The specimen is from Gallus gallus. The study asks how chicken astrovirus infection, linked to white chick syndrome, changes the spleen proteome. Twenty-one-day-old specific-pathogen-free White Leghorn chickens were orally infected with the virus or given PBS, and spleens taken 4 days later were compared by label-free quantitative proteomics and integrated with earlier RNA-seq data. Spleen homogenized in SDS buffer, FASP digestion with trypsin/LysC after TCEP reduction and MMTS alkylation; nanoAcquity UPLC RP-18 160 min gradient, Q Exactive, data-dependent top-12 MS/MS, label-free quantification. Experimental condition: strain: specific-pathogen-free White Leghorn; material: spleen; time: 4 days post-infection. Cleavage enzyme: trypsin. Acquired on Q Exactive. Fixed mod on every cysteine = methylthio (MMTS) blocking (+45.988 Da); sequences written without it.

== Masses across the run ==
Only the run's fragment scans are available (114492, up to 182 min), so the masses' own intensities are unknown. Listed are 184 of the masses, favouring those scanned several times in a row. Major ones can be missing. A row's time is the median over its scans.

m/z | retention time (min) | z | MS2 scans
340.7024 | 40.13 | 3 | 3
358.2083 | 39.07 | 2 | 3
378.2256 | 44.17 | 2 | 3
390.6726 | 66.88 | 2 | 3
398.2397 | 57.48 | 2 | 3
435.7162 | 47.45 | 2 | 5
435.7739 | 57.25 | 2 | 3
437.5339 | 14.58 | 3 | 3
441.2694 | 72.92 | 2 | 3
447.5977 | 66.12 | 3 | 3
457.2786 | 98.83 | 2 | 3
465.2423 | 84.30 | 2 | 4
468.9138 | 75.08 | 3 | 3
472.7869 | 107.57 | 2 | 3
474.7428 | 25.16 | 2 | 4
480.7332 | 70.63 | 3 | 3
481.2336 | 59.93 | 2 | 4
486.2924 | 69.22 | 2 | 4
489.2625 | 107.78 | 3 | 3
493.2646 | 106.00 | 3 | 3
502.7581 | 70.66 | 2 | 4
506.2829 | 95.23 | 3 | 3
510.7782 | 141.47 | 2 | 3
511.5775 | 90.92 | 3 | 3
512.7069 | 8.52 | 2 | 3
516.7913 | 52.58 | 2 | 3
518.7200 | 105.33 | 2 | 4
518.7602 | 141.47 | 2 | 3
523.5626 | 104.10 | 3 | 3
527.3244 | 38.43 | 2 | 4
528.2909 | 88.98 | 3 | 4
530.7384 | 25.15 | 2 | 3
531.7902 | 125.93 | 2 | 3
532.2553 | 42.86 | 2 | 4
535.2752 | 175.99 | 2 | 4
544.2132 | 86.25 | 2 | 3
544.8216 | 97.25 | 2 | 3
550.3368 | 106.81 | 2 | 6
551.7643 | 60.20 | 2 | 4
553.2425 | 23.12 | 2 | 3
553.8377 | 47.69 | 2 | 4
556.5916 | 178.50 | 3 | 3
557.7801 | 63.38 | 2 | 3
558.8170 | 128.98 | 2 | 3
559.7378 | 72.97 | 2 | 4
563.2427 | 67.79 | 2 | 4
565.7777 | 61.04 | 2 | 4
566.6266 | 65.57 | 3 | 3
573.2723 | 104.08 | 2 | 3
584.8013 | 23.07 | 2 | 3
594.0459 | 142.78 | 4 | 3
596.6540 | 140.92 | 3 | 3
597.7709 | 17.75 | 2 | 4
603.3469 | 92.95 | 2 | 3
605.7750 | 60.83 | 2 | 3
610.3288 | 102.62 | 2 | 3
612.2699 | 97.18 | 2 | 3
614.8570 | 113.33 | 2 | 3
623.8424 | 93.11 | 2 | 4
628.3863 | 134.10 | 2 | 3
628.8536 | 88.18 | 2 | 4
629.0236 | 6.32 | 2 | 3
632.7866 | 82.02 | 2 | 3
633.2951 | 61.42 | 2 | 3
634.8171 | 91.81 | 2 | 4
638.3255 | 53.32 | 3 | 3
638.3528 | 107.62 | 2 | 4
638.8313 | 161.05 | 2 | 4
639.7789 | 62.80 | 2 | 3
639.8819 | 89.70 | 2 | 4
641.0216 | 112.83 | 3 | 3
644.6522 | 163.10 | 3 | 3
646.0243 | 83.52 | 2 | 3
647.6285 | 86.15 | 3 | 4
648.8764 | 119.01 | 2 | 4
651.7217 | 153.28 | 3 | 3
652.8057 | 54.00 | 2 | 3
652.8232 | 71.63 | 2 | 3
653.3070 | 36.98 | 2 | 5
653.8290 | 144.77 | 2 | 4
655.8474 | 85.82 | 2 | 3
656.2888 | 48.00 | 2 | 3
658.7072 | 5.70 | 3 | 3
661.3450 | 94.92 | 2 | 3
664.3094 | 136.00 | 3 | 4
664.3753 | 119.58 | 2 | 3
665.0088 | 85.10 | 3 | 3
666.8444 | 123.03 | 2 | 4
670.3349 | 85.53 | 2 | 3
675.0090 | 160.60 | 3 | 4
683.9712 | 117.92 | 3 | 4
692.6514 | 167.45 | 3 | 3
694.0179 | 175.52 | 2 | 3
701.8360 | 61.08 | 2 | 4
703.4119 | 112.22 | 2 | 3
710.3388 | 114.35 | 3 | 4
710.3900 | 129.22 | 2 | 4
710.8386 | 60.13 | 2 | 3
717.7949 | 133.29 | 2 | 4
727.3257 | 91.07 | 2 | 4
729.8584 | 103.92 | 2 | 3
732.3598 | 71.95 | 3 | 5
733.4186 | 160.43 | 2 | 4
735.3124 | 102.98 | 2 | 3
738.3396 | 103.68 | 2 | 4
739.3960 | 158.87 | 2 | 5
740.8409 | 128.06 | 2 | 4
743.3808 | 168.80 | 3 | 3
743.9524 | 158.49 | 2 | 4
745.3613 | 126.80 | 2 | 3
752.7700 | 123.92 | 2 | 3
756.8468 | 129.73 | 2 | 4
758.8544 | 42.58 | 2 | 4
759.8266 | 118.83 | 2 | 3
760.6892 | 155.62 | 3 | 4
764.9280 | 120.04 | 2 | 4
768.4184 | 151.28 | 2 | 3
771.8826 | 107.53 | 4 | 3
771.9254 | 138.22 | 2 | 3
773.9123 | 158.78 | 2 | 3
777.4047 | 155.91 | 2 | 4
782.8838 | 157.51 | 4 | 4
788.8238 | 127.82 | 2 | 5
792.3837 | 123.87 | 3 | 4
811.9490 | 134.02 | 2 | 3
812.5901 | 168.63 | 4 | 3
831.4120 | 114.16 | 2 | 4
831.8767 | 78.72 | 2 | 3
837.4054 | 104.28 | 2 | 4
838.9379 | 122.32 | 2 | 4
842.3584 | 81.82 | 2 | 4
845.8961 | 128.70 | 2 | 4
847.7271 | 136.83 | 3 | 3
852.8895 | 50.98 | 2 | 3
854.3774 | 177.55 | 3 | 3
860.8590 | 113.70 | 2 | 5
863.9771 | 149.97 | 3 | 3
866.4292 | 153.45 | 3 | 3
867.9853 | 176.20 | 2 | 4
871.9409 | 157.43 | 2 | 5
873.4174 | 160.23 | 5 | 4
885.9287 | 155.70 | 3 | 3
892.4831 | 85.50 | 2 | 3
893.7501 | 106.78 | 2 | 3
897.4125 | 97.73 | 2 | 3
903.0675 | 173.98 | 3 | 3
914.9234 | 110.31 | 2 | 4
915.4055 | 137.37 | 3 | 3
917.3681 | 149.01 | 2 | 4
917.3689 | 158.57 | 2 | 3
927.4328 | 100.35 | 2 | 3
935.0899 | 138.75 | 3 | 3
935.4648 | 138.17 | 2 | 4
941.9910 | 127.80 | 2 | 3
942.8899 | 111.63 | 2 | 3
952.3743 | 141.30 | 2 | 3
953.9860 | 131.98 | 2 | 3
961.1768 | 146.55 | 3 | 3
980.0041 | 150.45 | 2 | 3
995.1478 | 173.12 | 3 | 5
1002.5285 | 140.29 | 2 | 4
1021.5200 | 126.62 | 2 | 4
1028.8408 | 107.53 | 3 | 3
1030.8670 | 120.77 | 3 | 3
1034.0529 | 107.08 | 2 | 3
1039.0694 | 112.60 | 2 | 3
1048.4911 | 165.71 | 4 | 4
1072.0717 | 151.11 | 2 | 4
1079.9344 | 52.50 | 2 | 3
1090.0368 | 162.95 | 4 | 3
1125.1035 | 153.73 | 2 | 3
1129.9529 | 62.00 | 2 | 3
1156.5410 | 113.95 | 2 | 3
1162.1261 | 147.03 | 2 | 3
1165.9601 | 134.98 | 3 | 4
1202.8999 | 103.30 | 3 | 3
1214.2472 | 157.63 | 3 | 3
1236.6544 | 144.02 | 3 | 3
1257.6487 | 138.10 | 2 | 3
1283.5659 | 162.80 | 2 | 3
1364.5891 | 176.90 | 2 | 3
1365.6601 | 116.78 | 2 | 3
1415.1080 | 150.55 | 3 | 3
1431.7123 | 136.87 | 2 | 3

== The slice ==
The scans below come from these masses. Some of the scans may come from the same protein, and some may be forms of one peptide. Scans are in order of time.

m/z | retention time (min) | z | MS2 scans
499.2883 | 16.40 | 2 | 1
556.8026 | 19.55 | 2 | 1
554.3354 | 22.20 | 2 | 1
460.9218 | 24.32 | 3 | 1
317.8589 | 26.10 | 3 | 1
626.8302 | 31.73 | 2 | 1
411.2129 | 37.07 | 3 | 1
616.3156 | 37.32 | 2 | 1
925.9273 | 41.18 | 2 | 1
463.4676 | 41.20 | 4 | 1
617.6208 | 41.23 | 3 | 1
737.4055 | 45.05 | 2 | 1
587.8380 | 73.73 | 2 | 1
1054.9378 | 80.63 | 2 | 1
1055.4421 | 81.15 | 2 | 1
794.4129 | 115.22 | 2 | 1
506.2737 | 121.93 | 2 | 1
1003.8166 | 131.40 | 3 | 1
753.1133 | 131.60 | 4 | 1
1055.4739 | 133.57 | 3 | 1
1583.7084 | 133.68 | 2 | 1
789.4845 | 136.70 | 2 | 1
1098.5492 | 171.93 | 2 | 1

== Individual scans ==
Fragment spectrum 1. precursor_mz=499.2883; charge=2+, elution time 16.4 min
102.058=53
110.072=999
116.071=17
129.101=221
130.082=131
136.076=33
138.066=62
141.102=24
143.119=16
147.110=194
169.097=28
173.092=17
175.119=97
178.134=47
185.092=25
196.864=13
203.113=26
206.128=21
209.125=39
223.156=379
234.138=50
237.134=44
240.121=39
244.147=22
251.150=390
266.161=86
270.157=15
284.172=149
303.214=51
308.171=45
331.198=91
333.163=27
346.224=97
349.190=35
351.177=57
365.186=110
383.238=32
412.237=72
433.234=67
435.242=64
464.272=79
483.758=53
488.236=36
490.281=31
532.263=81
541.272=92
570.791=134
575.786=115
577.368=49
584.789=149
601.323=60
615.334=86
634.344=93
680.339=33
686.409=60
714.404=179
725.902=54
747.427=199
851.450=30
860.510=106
Candidate: HLIHNVHK
Estimated confidence: secure
Next best: none
Matched peaks:
m/z 110.072: immonium H
m/z 129.101: y1-H2O
m/z 147.110: y1
m/z 223.156: a2
m/z 237.134: internal VH
m/z 251.150: b2
m/z 266.161: y2-H2O
m/z 284.172: y2
m/z 308.171: b5^2+
m/z 346.224: b3-H2O
m/z 349.190: b6-NH3^2+
m/z 351.177: internal HNV
m/z 383.238: y3
m/z 488.236: internal HNVH
m/z 490.281: prec-H2O^2+
m/z 615.334: b5
m/z 634.344: y5
m/z 686.409: a6
m/z 714.404: b6
m/z 747.427: y6
m/z 851.450: b7
m/z 860.510: y7

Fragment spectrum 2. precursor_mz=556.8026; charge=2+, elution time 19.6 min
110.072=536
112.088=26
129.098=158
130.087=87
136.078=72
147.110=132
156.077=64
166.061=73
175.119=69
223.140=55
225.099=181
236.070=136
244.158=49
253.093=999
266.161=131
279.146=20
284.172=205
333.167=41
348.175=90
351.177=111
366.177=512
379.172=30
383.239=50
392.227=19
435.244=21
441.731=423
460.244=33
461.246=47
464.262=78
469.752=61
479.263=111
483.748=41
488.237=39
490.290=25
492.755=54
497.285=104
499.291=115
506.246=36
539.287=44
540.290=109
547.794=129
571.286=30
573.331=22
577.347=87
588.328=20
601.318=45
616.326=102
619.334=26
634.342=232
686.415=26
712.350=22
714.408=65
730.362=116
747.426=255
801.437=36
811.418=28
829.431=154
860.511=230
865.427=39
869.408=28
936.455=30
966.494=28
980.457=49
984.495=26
Relative to scan 1, the neutral mass is about 115.03 Da heavier. The peaks in common include that scan's y2, y3, y5, y6 and y7. Moved by the same mass: that scan's b2 to 366.177 (b3 here), b5 to 730.362 (b6 here), b6 to 829.431 (b7 here), b7 to 966.494 (b8 here).
Candidate: DHLIHNVHK
Estimated confidence: secure
Next best: none
Matched peaks:
m/z 110.072: immonium H
m/z 130.087: y1-NH3
m/z 225.099: a2
m/z 253.093: b2
m/z 266.161: y2-H2O
m/z 284.172: y2
m/z 351.177: internal HNV
m/z 366.177: b3
m/z 383.239: y3
m/z 461.246: b4-H2O
m/z 464.262: internal IHNV
m/z 479.263: b4
m/z 483.748: b8^2+
m/z 488.237: internal HNVH
m/z 497.285: y4
m/z 499.291: y8^2+
m/z 547.794: prec-H2O^2+
m/z 588.328: a5
m/z 616.326: b5
m/z 634.342: y5
m/z 712.350: b6-H2O
m/z 730.362: b6
m/z 747.426: y6
m/z 801.437: a7
m/z 811.418: b7-H2O
m/z 829.431: b7
m/z 860.511: y7
m/z 966.494: b8

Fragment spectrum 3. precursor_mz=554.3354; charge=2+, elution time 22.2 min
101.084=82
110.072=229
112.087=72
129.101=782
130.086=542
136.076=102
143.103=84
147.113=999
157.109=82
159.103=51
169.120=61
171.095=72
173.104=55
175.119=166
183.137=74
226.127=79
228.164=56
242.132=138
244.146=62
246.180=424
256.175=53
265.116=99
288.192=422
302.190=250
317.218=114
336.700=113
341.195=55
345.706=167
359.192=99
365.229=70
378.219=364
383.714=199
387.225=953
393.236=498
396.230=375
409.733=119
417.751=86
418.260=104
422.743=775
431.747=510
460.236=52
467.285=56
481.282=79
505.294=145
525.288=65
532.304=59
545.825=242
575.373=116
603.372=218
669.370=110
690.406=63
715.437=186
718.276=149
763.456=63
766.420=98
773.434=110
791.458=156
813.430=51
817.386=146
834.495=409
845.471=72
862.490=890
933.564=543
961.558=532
Candidate: RVHPISTAVK
Estimated confidence: secure
Next best: none
Matched peaks:
m/z 110.072: immonium H
m/z 112.087: immonium R-NH3
m/z 129.101: y1-H2O
m/z 130.086: y1-NH3
m/z 147.113: y1
m/z 244.146: y5-H2O^2+
m/z 246.180: y2
m/z 256.175: b2
m/z 302.190: b5^2+
m/z 317.218: y3
m/z 336.700: b6-H2O^2+
m/z 345.706: b6^2+
m/z 359.192: internal STAV
m/z 387.225: b7-H2O^2+
m/z 393.236: b3
m/z 396.230: b7^2+
m/z 422.743: b8-H2O^2+
m/z 431.747: b8^2+
m/z 481.282: b9^2+
m/z 505.294: y5
m/z 545.825: prec-NH3^2+
m/z 603.372: b5
m/z 690.406: b6
m/z 715.437: y7
m/z 763.456: a7
m/z 773.434: b7-H2O
m/z 791.458: b7
m/z 834.495: a8
m/z 845.471: b8-NH3
m/z 862.490: b8
m/z 933.564: a9
m/z 961.558: b9

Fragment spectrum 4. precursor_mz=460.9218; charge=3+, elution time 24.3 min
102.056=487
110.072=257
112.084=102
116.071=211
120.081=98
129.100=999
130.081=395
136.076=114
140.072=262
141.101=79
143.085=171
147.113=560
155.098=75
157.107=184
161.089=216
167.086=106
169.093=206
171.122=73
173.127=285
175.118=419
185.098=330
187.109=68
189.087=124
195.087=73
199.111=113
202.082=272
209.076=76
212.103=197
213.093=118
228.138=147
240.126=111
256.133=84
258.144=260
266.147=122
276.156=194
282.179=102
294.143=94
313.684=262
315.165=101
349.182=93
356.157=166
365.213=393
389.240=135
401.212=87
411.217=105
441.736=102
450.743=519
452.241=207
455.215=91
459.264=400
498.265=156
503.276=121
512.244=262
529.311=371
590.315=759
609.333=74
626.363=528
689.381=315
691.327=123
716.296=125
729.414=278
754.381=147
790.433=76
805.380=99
Candidate: KSPALEEPPERK
Estimated confidence: probable
Next best: none
Matched peaks:
m/z 102.056: immonium E
m/z 147.113: y1
m/z 199.111: b2-NH3
m/z 313.684: b6^2+
m/z 529.311: y4
m/z 609.333: b6-NH3
m/z 626.363: b6

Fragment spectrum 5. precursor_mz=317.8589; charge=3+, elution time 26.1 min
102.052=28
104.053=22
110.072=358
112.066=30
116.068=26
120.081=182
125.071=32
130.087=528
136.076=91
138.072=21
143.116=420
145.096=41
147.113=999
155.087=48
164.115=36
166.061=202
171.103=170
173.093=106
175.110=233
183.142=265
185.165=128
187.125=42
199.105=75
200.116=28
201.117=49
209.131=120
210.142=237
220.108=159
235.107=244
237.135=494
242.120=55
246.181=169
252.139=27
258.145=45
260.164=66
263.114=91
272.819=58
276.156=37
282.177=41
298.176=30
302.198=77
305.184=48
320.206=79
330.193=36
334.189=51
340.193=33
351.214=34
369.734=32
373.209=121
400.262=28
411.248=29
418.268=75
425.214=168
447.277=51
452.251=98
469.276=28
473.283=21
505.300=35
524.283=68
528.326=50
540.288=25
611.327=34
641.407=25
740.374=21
Compared with scan 3, this peptide measures about 156.10 Da lighter. Recurring here: scan 3's y1, y2 and y5. Moved by the same mass: scan 3's b3 to 237.135 (b2 here), b5 to 447.277 (b4 here).
Candidate: VHPISTAVK
Estimated confidence: secure
Next best: none
Matched peaks:
m/z 110.072: immonium H
m/z 130.087: y1-NH3
m/z 147.113: y1
m/z 237.135: b2
m/z 246.181: y2
m/z 298.176: internal PIS
m/z 334.189: b3
m/z 373.209: internal ISTA
m/z 400.262: y4-H2O
m/z 418.268: y4
m/z 447.277: b4
m/z 505.300: y5

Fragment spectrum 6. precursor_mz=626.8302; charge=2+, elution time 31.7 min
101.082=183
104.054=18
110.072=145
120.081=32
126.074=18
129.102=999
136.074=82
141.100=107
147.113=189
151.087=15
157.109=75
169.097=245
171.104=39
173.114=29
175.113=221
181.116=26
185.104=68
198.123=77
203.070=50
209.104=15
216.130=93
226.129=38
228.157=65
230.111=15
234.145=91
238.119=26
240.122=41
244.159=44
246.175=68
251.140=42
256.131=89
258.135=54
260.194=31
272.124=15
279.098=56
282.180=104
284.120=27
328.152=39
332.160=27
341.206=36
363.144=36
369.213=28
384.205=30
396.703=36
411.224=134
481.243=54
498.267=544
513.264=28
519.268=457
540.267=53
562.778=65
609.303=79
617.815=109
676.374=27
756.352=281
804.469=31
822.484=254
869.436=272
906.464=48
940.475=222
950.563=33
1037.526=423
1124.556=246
Candidate: KSPALEEPPER
Estimated confidence: secure
Next best: none
Matched peaks:
m/z 157.109: y1-H2O
m/z 169.097: internal PA
m/z 198.123: b2-H2O
m/z 238.119: internal SPA-H2O
m/z 256.131: internal SPA
m/z 282.180: internal PAL
m/z 369.213: internal SPAL
m/z 411.224: internal PALE
m/z 481.243: y4-NH3
m/z 498.267: y4
m/z 519.268: y9^2+
m/z 540.267: internal PALEE
m/z 562.778: y10^2+
m/z 609.303: y5-H2O
m/z 756.352: y6
m/z 869.436: y7
m/z 940.475: y8
m/z 1037.526: y9
m/z 1124.556: y10

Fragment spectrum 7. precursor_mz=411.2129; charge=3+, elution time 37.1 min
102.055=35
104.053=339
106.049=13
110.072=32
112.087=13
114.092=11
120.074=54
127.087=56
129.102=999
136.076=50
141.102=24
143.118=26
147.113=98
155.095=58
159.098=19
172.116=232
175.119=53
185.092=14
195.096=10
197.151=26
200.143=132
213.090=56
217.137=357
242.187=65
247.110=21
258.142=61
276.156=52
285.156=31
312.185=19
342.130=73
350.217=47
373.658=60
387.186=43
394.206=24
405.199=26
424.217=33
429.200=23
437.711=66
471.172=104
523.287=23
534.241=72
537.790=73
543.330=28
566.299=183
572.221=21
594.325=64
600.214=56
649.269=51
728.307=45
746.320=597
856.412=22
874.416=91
Candidate: MILKPDEEEK
Estimated confidence: secure
Next best: none
Matched peaks:
m/z 102.055: immonium E
m/z 104.053: immonium M
m/z 129.102: y1-H2O
m/z 147.113: y1
m/z 217.137: a2
m/z 242.187: internal LK
m/z 258.142: y2-H2O
m/z 276.156: y2
m/z 342.130: internal PDE
m/z 387.186: y3-H2O
m/z 405.199: y3
m/z 429.200: y7-NH3^2+
m/z 437.711: y7^2+
m/z 471.172: internal PDEE
m/z 534.241: y4
m/z 600.214: internal PDEEE
m/z 649.269: y5
m/z 728.307: y6-H2O
m/z 746.320: y6
m/z 856.412: y7-H2O
m/z 874.416: y7

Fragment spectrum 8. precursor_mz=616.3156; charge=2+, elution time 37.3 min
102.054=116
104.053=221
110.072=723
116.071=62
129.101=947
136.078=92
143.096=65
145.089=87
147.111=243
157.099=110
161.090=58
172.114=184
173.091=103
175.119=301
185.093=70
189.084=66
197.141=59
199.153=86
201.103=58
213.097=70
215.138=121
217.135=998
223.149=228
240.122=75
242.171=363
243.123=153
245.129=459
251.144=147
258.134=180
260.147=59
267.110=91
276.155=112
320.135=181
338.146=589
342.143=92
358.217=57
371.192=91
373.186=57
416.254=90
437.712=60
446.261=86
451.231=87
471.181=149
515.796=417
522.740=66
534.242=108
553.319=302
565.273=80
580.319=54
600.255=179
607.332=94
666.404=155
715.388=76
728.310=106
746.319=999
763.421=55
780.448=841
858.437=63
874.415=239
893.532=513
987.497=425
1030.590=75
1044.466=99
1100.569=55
Same neutral mass as scan 7, in a different charge state and at about the same time. Recurring here: that scan's y1, y2, y4, y6, y7 and y7^2+.
Candidate: MILKPDEEEK
Estimated confidence: secure
Next best: none
Matched peaks:
m/z 102.054: immonium E
m/z 104.053: immonium M
m/z 129.101: y1-H2O
m/z 147.111: y1
m/z 217.135: a2
m/z 245.129: b2
m/z 276.155: y2
m/z 358.217: b3
m/z 437.712: y7^2+
m/z 534.242: y4
m/z 728.310: y6-H2O
m/z 746.319: y6
m/z 874.415: y7
m/z 987.497: y8
m/z 1100.569: y9

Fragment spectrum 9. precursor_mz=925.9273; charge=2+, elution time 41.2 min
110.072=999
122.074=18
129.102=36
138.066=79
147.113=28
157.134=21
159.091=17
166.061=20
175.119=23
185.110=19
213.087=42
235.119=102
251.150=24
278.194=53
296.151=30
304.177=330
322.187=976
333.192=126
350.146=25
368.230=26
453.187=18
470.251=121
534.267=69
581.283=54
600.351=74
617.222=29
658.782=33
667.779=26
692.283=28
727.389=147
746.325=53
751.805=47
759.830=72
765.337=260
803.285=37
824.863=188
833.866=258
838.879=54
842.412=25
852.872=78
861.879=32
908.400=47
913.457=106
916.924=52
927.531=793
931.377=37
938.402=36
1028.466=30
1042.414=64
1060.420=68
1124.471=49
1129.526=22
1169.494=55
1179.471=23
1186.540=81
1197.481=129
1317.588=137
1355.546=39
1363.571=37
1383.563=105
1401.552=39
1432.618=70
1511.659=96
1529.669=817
Candidate: ALHPDMGTDADKEHWK
Estimated confidence: secure
Next best: none
Matched peaks:
m/z 110.072: immonium H
m/z 129.102: y1-H2O
m/z 147.113: y1
m/z 157.134: a2
m/z 159.091: immonium W
m/z 213.087: internal PD
m/z 235.119: internal HP
m/z 251.150: internal LH
m/z 304.177: b3-H2O
m/z 322.187: b3
m/z 333.192: y2
m/z 350.146: internal HPD
m/z 453.187: internal EHW
m/z 470.251: y3
m/z 534.267: b5
m/z 581.283: y4-H2O
m/z 617.222: internal PDMGTD
m/z 727.389: y5
m/z 759.830: b14^2+
m/z 765.337: y13^2+
m/z 824.863: y14-H2O^2+
m/z 833.866: y14^2+
m/z 842.412: y6
m/z 852.872: b15^2+
m/z 913.457: y7
m/z 916.924: prec-H2O^2+
m/z 938.402: b9
m/z 1124.471: b11
m/z 1129.526: y9
m/z 1186.540: y10
m/z 1317.588: y11
m/z 1432.618: y12
m/z 1511.659: y13-H2O
m/z 1529.669: y13

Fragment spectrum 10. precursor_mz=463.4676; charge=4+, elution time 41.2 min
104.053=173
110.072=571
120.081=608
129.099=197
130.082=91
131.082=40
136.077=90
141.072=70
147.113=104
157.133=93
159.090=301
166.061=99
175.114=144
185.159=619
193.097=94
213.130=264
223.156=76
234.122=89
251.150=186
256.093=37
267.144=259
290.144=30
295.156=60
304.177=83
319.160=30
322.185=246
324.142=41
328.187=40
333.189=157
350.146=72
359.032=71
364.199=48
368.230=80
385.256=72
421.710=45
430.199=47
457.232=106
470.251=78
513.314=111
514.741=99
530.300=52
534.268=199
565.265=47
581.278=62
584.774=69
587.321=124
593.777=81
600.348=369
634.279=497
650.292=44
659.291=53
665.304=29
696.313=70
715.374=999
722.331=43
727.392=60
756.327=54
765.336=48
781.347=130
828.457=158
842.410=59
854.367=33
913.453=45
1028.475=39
Same neutral mass as scan 9, at another charge and at about the same time. Recurring here: that scan's b5, y1, y2, y3, y5, y6, y7 and y13^2+.
Candidate: ALHPDMGTDADKEHWK
Estimated confidence: secure
Next best: none
Matched peaks:
m/z 104.053: immonium M
m/z 110.072: immonium H
m/z 147.113: y1
m/z 157.133: a2
m/z 159.090: immonium W
m/z 304.177: b3-H2O
m/z 322.185: b3
m/z 333.189: y2
m/z 350.146: internal HPD
m/z 364.199: y5^2+
m/z 421.710: y6^2+
m/z 457.232: y7^2+
m/z 470.251: y3
m/z 514.741: y8^2+
m/z 534.268: b5
m/z 565.265: y9^2+
m/z 581.278: y4-H2O
m/z 584.774: y10-H2O^2+
m/z 593.777: y10^2+
m/z 650.292: y11-H2O^2+
m/z 659.291: y11^2+
m/z 665.304: b6
m/z 722.331: b7
m/z 727.392: y5
m/z 756.327: y13-H2O^2+
m/z 765.336: y13^2+
m/z 842.410: y6
m/z 913.453: y7
m/z 1028.475: y8
Likely also present: VLDSGAPIR (2+), giving b3 328.187, y3 385.256, y5 513.314, y6 600.348, y7 715.374, y8 828.457

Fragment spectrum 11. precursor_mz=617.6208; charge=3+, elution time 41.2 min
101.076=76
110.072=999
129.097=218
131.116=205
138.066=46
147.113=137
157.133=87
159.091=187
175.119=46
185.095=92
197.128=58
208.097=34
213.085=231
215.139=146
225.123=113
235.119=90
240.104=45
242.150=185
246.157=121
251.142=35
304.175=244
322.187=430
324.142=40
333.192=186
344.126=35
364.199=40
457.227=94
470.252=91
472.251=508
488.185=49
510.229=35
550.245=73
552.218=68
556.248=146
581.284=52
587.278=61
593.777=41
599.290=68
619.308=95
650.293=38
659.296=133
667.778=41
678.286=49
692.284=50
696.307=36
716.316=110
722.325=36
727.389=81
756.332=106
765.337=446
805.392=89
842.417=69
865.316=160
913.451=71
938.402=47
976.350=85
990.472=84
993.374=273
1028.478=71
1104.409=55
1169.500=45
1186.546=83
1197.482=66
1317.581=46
Same neutral mass as scan 9, at another charge and at about the same time. Recurring here: scan 9's y2, y3, y5, y6, y7, y10, y11 and y13^2+.
Candidate: ALHPDMGTDADKEHWK
Estimated confidence: secure
Next best: none
Matched peaks:
m/z 110.072: immonium H
m/z 147.113: y1
m/z 157.133: a2
m/z 159.091: immonium W
m/z 213.085: internal PD
m/z 235.119: internal HP
m/z 304.175: b3-H2O
m/z 322.187: b3
m/z 324.142: internal HW
m/z 333.192: y2
m/z 344.126: internal PDM
m/z 364.199: y5^2+
m/z 457.227: y7^2+
m/z 470.252: y3
m/z 510.229: internal DKEH
m/z 556.248: y14^3+
m/z 581.284: y4-H2O
m/z 593.777: y10^2+
m/z 599.290: y4
m/z 650.293: y11-H2O^2+
m/z 659.296: y11^2+
m/z 722.325: b7
m/z 727.389: y5
m/z 756.332: y13-H2O^2+
m/z 765.337: y13^2+
m/z 842.417: y6
m/z 913.451: y7
m/z 938.402: b9
m/z 1028.478: y8
m/z 1186.546: y10
m/z 1317.581: y11

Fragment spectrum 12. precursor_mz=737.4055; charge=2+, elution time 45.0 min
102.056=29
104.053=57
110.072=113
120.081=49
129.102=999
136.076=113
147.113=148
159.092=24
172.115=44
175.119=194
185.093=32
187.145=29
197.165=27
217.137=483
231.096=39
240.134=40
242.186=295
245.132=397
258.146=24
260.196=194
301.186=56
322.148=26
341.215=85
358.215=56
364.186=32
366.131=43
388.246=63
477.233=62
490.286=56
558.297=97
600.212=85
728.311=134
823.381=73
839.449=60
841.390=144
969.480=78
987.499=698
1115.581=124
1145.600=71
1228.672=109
Candidate: MILKPDEEEKIK picked at isotope +1
Estimated confidence: probable
Next best: none
Matched peaks:
m/z 102.056: immonium E
m/z 104.053: immonium M
m/z 129.102: y1-H2O
m/z 147.113: y1
m/z 217.137: a2
m/z 240.134: internal EK-H2O
m/z 242.186: y2-H2O
m/z 245.132: b2
m/z 258.146: internal EK
m/z 260.196: y2
m/z 358.215: b3
m/z 558.297: y9^2+
m/z 600.212: internal PDEEE
m/z 728.311: internal PDEEEK
m/z 969.480: y8-H2O
m/z 987.499: y8
m/z 1115.581: y9
m/z 1228.672: y10

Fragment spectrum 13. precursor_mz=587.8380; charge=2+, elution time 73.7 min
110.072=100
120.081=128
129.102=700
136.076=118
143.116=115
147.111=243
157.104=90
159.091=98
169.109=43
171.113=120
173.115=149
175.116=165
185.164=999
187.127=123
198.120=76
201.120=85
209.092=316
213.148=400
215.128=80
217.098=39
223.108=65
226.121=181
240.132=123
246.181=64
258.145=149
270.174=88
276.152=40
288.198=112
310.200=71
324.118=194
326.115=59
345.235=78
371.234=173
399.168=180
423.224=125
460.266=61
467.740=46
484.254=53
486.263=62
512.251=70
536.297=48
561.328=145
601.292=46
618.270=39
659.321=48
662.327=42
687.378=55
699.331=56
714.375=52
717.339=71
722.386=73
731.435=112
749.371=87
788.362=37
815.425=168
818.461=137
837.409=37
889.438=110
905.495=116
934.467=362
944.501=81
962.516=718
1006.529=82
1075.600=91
Candidate: VLGSSGITDVVK
Estimated confidence: secure
Next best: none
Matched peaks:
m/z 129.102: y1-H2O
m/z 147.111: y1
m/z 185.164: a2
m/z 246.181: y2
m/z 258.145: internal LGS
m/z 561.328: y5
m/z 731.435: y7
m/z 818.461: y8
m/z 905.495: y9
m/z 944.501: y10-H2O
m/z 962.516: y10
m/z 1075.600: y11

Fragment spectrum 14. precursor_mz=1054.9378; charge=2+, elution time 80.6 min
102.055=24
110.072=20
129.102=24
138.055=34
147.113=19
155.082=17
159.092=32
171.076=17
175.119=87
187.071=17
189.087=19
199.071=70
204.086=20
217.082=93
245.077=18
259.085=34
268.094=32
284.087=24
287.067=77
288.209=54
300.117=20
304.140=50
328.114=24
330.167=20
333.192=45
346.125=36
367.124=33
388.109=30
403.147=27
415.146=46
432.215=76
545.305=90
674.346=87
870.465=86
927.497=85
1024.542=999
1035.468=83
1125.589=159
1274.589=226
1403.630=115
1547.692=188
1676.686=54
Candidate: DTSEEGSECTPGPVELQER
Estimated confidence: probable
Next best: DTESEGSECTPGPVELQER [outside chance]
Matched peaks, assuming the first:
m/z 102.055: immonium E
m/z 155.082: internal PG
m/z 175.119: y1
m/z 187.071: internal EG
m/z 189.087: a2
m/z 199.071: b2-H2O
m/z 217.082: b2
m/z 328.114: internal SEE-H2O
m/z 346.125: internal SEE
m/z 403.147: internal SEEG
m/z 415.146: b4-H2O
m/z 432.215: y3
m/z 545.305: y4
m/z 674.346: y5
m/z 870.465: y7
m/z 927.497: y8
m/z 1024.542: y9
m/z 1125.589: y10
m/z 1274.589: y11
m/z 1403.630: y12
m/z 1547.692: y14

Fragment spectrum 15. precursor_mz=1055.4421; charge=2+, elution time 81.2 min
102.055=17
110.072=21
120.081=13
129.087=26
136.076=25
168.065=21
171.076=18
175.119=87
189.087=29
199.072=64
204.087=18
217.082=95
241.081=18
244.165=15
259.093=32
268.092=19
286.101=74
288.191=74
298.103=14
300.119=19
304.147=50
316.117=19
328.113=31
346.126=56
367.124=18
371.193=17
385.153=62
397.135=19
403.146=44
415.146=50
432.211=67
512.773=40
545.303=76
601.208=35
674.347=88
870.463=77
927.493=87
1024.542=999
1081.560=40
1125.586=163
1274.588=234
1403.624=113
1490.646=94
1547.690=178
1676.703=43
Candidate: DTSEEGSECTPGPVELQER picked at isotope +1
Estimated confidence: secure
Next best: none
Matched peaks:
m/z 102.055: immonium E
m/z 175.119: y1
m/z 189.087: a2
m/z 199.072: b2-H2O
m/z 217.082: b2
m/z 241.081: internal EE-H2O
m/z 259.093: internal EE
m/z 286.101: b3-H2O
m/z 298.103: internal EEG-H2O
m/z 316.117: internal EEG
m/z 328.113: internal SEE-H2O
m/z 346.126: internal SEE
m/z 371.193: internal ELQ
m/z 403.146: internal SEEG
m/z 415.146: b4-H2O
m/z 512.773: y9^2+
m/z 545.303: y4
m/z 601.208: b6-H2O
m/z 674.347: y5
m/z 870.463: y7
m/z 927.493: y8
m/z 1024.542: y9
m/z 1125.586: y10
m/z 1274.588: y11
m/z 1403.624: y12
m/z 1490.646: y13
m/z 1547.690: y14
m/z 1676.703: y15

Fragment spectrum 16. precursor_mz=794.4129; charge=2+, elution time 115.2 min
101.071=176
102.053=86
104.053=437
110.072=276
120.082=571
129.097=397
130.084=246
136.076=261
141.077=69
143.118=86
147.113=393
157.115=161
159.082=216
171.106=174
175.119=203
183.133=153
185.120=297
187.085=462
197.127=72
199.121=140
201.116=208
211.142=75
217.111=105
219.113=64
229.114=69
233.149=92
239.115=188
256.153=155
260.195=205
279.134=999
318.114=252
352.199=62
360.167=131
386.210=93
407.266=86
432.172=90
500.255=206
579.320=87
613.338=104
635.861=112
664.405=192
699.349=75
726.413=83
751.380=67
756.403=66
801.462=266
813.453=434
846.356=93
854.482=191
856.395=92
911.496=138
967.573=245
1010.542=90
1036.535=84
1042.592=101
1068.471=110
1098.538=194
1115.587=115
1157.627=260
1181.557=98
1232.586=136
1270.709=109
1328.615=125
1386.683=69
Candidate: GEMLDLQHGSLFLK
Estimated confidence: secure
Next best: none
Matched peaks:
m/z 101.071: immonium Q
m/z 104.053: immonium M
m/z 110.072: immonium H
m/z 120.082: immonium F
m/z 147.113: y1
m/z 260.195: y2
m/z 318.114: b3
m/z 407.266: y3
m/z 579.320: y10^2+
m/z 635.861: y11^2+
m/z 664.405: y6
m/z 801.462: y7
m/z 911.496: y8-H2O
m/z 1042.592: y9
m/z 1068.471: b10
m/z 1157.627: y10
m/z 1181.557: b11
m/z 1270.709: y11
m/z 1328.615: b12

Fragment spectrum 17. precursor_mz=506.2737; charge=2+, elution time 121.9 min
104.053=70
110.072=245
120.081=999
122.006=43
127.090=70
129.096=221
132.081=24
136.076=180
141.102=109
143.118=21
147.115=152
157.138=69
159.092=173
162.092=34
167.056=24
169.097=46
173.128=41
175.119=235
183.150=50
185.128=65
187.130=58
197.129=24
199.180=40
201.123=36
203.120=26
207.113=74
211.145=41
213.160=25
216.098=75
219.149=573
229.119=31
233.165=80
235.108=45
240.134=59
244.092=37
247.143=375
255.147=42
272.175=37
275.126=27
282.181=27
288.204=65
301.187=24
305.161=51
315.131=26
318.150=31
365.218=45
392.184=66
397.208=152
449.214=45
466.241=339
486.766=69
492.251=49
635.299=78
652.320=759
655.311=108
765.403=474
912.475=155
Candidate: VFIWGSFR
Estimated confidence: secure
Next best: none
Matched peaks:
m/z 120.081: immonium F
m/z 159.092: immonium W
m/z 175.119: y1
m/z 207.113: internal SF-CO
m/z 219.149: a2
m/z 235.108: internal SF
m/z 247.143: b2
m/z 305.161: y2-NH3
m/z 318.150: y5-NH3^2+
m/z 449.214: y4-NH3
m/z 466.241: y4
m/z 635.299: y5-NH3
m/z 652.320: y5
m/z 765.403: y6
m/z 912.475: y7

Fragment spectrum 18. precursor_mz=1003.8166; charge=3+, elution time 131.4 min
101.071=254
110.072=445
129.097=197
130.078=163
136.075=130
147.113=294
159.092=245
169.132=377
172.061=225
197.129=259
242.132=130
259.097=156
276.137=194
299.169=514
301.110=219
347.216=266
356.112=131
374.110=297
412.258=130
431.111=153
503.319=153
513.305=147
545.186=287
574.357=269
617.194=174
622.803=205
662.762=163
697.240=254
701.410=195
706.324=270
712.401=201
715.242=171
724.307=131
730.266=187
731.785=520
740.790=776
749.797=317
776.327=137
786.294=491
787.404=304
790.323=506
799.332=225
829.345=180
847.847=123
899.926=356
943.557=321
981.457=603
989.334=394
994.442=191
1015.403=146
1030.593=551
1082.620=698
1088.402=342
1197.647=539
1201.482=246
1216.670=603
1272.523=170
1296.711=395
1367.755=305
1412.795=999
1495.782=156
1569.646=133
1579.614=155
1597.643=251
Candidate: SCHGWIVGEHGDSSVPVWSGVNVAGVSLK
Estimated confidence: secure
Next best: none
Matched peaks:
m/z 110.072: immonium H
m/z 147.113: y1
m/z 159.092: immonium W
m/z 431.111: b4
m/z 503.319: y5
m/z 574.357: y6
m/z 617.194: b5
m/z 662.762: b12^2+
m/z 730.266: b6
m/z 740.790: b14-H2O^2+
m/z 749.797: b14^2+
m/z 790.323: b15-H2O^2+
m/z 799.332: b15^2+
m/z 829.345: b7
m/z 847.847: b16^2+
m/z 943.557: y10
m/z 1015.403: b9
m/z 1030.593: y11
m/z 1216.670: y12
m/z 1412.795: y14
m/z 1579.614: b15-H2O
m/z 1597.643: b15

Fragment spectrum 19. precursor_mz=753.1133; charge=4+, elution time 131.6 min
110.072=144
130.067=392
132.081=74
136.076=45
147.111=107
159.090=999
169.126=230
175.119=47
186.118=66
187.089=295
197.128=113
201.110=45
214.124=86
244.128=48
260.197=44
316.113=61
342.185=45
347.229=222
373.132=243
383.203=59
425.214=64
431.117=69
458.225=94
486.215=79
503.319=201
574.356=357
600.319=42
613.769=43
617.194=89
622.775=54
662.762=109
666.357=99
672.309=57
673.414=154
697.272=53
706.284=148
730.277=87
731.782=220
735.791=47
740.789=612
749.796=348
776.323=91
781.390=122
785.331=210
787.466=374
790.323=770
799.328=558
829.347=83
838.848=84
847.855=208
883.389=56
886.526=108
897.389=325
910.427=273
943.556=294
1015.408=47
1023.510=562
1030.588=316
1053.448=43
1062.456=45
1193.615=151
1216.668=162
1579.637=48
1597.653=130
Same neutral mass as scan 18, at another charge and at about the same time. Shared peaks include scan 18's b15^2+, b16^2+, y1, y5, y6, y10, y11 and y12.
Candidate: SCHGWIVGEHGDSSVPVWSGVNVAGVSLK
Estimated confidence: secure
Next best: none
Matched peaks:
m/z 110.072: immonium H
m/z 147.111: y1
m/z 159.090: immonium W
m/z 197.128: internal VP
m/z 244.128: internal SGV
m/z 260.197: y2
m/z 347.229: y3
m/z 431.117: b4
m/z 503.319: y5
m/z 574.356: y6
m/z 600.319: y12-NH3^2+
m/z 617.194: b5
m/z 662.762: b12^2+
m/z 697.272: b13-H2O^2+
m/z 706.284: b13^2+
m/z 730.277: b6
m/z 740.789: b14-H2O^2+
m/z 749.796: b14^2+
m/z 787.466: y8
m/z 790.323: b15-H2O^2+
m/z 799.328: b15^2+
m/z 829.347: b7
m/z 838.848: b16-H2O^2+
m/z 847.855: b16^2+
m/z 886.526: y9
m/z 897.389: b17^2+
m/z 943.556: y10
m/z 1015.408: b9
m/z 1030.588: y11
m/z 1053.448: b20-H2O^2+
m/z 1062.456: b20^2+
m/z 1216.668: y12
m/z 1579.637: b15-H2O
m/z 1597.653: b15

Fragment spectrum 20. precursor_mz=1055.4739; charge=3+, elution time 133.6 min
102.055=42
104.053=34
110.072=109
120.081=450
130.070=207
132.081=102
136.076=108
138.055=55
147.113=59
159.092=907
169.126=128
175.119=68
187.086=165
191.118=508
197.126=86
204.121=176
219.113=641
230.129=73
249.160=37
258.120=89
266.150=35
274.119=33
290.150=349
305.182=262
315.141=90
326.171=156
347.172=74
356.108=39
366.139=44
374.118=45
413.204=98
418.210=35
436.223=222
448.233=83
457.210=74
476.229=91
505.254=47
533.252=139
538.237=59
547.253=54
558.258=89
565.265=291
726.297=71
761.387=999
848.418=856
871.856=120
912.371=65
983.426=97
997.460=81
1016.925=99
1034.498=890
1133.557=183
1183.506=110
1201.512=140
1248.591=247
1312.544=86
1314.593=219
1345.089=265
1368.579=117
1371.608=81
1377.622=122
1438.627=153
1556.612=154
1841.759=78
Candidate: AFAWGMGTNHQLGTGEEEDVWSPVEMTGK
Estimated confidence: secure
Next best: none
Matched peaks:
m/z 102.055: immonium E
m/z 104.053: immonium M
m/z 110.072: immonium H
m/z 120.081: immonium F
m/z 147.113: y1
m/z 159.092: immonium W
m/z 191.118: a2
m/z 197.126: internal PV
m/z 219.113: b2
m/z 274.119: internal WS
m/z 290.150: b3
m/z 305.182: y3
m/z 326.171: internal PVE
m/z 356.108: internal EED-H2O
m/z 374.118: internal EED
m/z 413.204: internal SPVE
m/z 418.210: y4-H2O
m/z 436.223: y4
m/z 448.233: a4
m/z 457.210: internal PVEM
m/z 476.229: b4
m/z 505.254: a5
m/z 533.252: b5
m/z 547.253: y5-H2O
m/z 558.258: internal PVEMT
m/z 565.265: y5
m/z 761.387: y7
m/z 848.418: y8
m/z 1034.498: y9
m/z 1133.557: y10
m/z 1183.506: b11-H2O
m/z 1201.512: b11
m/z 1248.591: y11
m/z 1314.593: b12
m/z 1345.089: y25^2+
m/z 1371.608: b13
m/z 1377.622: y12

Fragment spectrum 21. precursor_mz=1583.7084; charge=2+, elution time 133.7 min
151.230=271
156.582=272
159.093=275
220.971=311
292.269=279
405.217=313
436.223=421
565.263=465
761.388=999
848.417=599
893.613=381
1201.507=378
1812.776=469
Candidate: AFAWGMGTNHQLGTGEEEDVWSPVEMTGK picked at isotope +2
Estimated confidence: uncertain
Next best: none
Matched peaks:
m/z 159.093: immonium W
m/z 436.223: y4
m/z 565.263: y5
m/z 761.388: y7
m/z 848.417: y8
m/z 1201.507: b11

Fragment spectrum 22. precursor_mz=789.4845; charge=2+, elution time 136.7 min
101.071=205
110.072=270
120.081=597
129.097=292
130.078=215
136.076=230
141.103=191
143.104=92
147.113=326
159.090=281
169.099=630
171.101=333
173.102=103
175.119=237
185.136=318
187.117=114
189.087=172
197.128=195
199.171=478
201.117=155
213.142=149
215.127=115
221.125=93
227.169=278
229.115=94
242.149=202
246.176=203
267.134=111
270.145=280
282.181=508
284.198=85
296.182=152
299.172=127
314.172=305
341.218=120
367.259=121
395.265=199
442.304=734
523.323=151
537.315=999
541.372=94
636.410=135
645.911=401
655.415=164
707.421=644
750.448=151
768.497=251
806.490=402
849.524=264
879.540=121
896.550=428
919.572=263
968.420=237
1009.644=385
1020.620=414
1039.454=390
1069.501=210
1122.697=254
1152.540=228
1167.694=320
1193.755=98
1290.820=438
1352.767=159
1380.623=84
Candidate: STVPALLQLNVPVVK
Estimated confidence: secure
Next best: none
Matched peaks:
m/z 101.071: immonium Q
m/z 147.113: y1
m/z 189.087: b2
m/z 270.145: b3-H2O
m/z 282.181: internal PAL
m/z 395.265: internal PALL
m/z 442.304: y4
m/z 523.323: internal PALLQ
m/z 541.372: y5
m/z 636.410: internal PALLQL
m/z 645.911: y12^2+
m/z 655.415: y6
m/z 768.497: y7
m/z 879.540: y8-NH3
m/z 896.550: y8
m/z 1009.644: y9
m/z 1193.755: y11
m/z 1290.820: y12

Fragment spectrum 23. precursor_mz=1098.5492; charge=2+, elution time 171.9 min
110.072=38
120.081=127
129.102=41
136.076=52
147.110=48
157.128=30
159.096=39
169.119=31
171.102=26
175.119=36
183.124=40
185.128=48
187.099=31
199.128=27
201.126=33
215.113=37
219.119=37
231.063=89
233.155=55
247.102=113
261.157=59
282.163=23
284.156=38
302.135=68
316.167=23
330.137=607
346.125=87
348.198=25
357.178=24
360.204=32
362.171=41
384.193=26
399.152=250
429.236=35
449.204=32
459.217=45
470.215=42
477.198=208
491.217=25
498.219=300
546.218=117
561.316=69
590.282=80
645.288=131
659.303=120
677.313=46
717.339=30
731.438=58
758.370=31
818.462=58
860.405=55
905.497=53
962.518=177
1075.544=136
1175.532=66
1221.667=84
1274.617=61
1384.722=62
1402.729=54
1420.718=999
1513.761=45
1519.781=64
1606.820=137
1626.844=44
Against scan 13, the neutral mass is about 1021.42 Da heavier. The peaks in common include that scan's y1, y7, y8, y9 and y10.
Candidate: DDVFLSVPCVLGSSGITDVVK
Estimated confidence: secure
Next best: none
Matched peaks:
m/z 120.081: immonium F
m/z 129.102: y1-H2O
m/z 147.110: y1
m/z 231.063: b2
m/z 302.135: a3
m/z 346.125: internal VPC
m/z 362.171: internal DVF
m/z 429.236: internal ITDV
m/z 449.204: a4
m/z 477.198: b4
m/z 590.282: b5
m/z 659.303: b6-H2O
m/z 677.313: b6
m/z 731.438: y7
m/z 758.370: b7-H2O
m/z 818.462: y8
m/z 905.497: y9
m/z 962.518: y10
m/z 1420.718: y14
m/z 1519.781: y15
m/z 1606.820: y16

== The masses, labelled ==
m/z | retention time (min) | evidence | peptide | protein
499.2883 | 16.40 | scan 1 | HLIHNVHK | LDHA
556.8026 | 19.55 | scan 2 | DHLIHNVHK | LDHA
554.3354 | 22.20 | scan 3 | RVHPISTAVK | LDHA
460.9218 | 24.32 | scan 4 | KSPALEEPPERK | RCC1
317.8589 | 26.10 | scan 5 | VHPISTAVK | LDHA
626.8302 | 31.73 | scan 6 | KSPALEEPPER | RCC1
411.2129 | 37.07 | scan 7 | MILKPDEEEK | LDHA
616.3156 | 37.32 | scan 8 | MILKPDEEEK | LDHA
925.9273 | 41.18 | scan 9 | ALHPDMGTDADKEHWK | LDHA
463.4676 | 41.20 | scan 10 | ALHPDMGTDADKEHWK | LDHA
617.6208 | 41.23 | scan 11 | ALHPDMGTDADKEHWK | LDHA
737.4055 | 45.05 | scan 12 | MILKPDEEEKIK picked at isotope +1 | LDHA
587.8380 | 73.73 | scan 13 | VLGSSGITDVVK | LDHA
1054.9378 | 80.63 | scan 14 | DTSEEGSECTPGPVELQER | RCC1
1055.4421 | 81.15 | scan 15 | DTSEEGSECTPGPVELQER picked at isotope +1 | RCC1
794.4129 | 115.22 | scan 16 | GEMLDLQHGSLFLK | LDHA
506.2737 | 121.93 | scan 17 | VFIWGSFR | RCC1
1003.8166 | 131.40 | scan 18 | SCHGWIVGEHGDSSVPVWSGVNVAGVSLK | LDHA
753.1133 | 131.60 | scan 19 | SCHGWIVGEHGDSSVPVWSGVNVAGVSLK | LDHA
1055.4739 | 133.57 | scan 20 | AFAWGMGTNHQLGTGEEEDVWSPVEMTGK | RCC1
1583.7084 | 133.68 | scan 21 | AFAWGMGTNHQLGTGEEEDVWSPVEMTGK picked at isotope +2 (uncertain) | RCC1, if the peptide is right
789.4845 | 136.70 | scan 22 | STVPALLQLNVPVVK | RCC1
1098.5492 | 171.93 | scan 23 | DDVFLSVPCVLGSSGITDVVK | LDHA

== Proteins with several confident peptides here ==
- Scans 1, 2, 3, 5, 7, 8, 9, 10, 11, 12, 13, 16, 18, 19 and 23: 11 peptides of L-lactate dehydrogenase A chain (LDHA, P00340). These scans cover residues 5-13, 60-73, 184-228, 269-278 and 285-317 of its 332 residues.
- Scans 4, 6, 14, 15, 17, 20 and 22: 6 peptides of Regulator of chromosome condensation (RCC1, A0A8V0Z0C9). These scans cover residues 9-20, 101-119, 139-146, 161-175 and 362-390 of its 417 residues. Scan 21 may belong here too.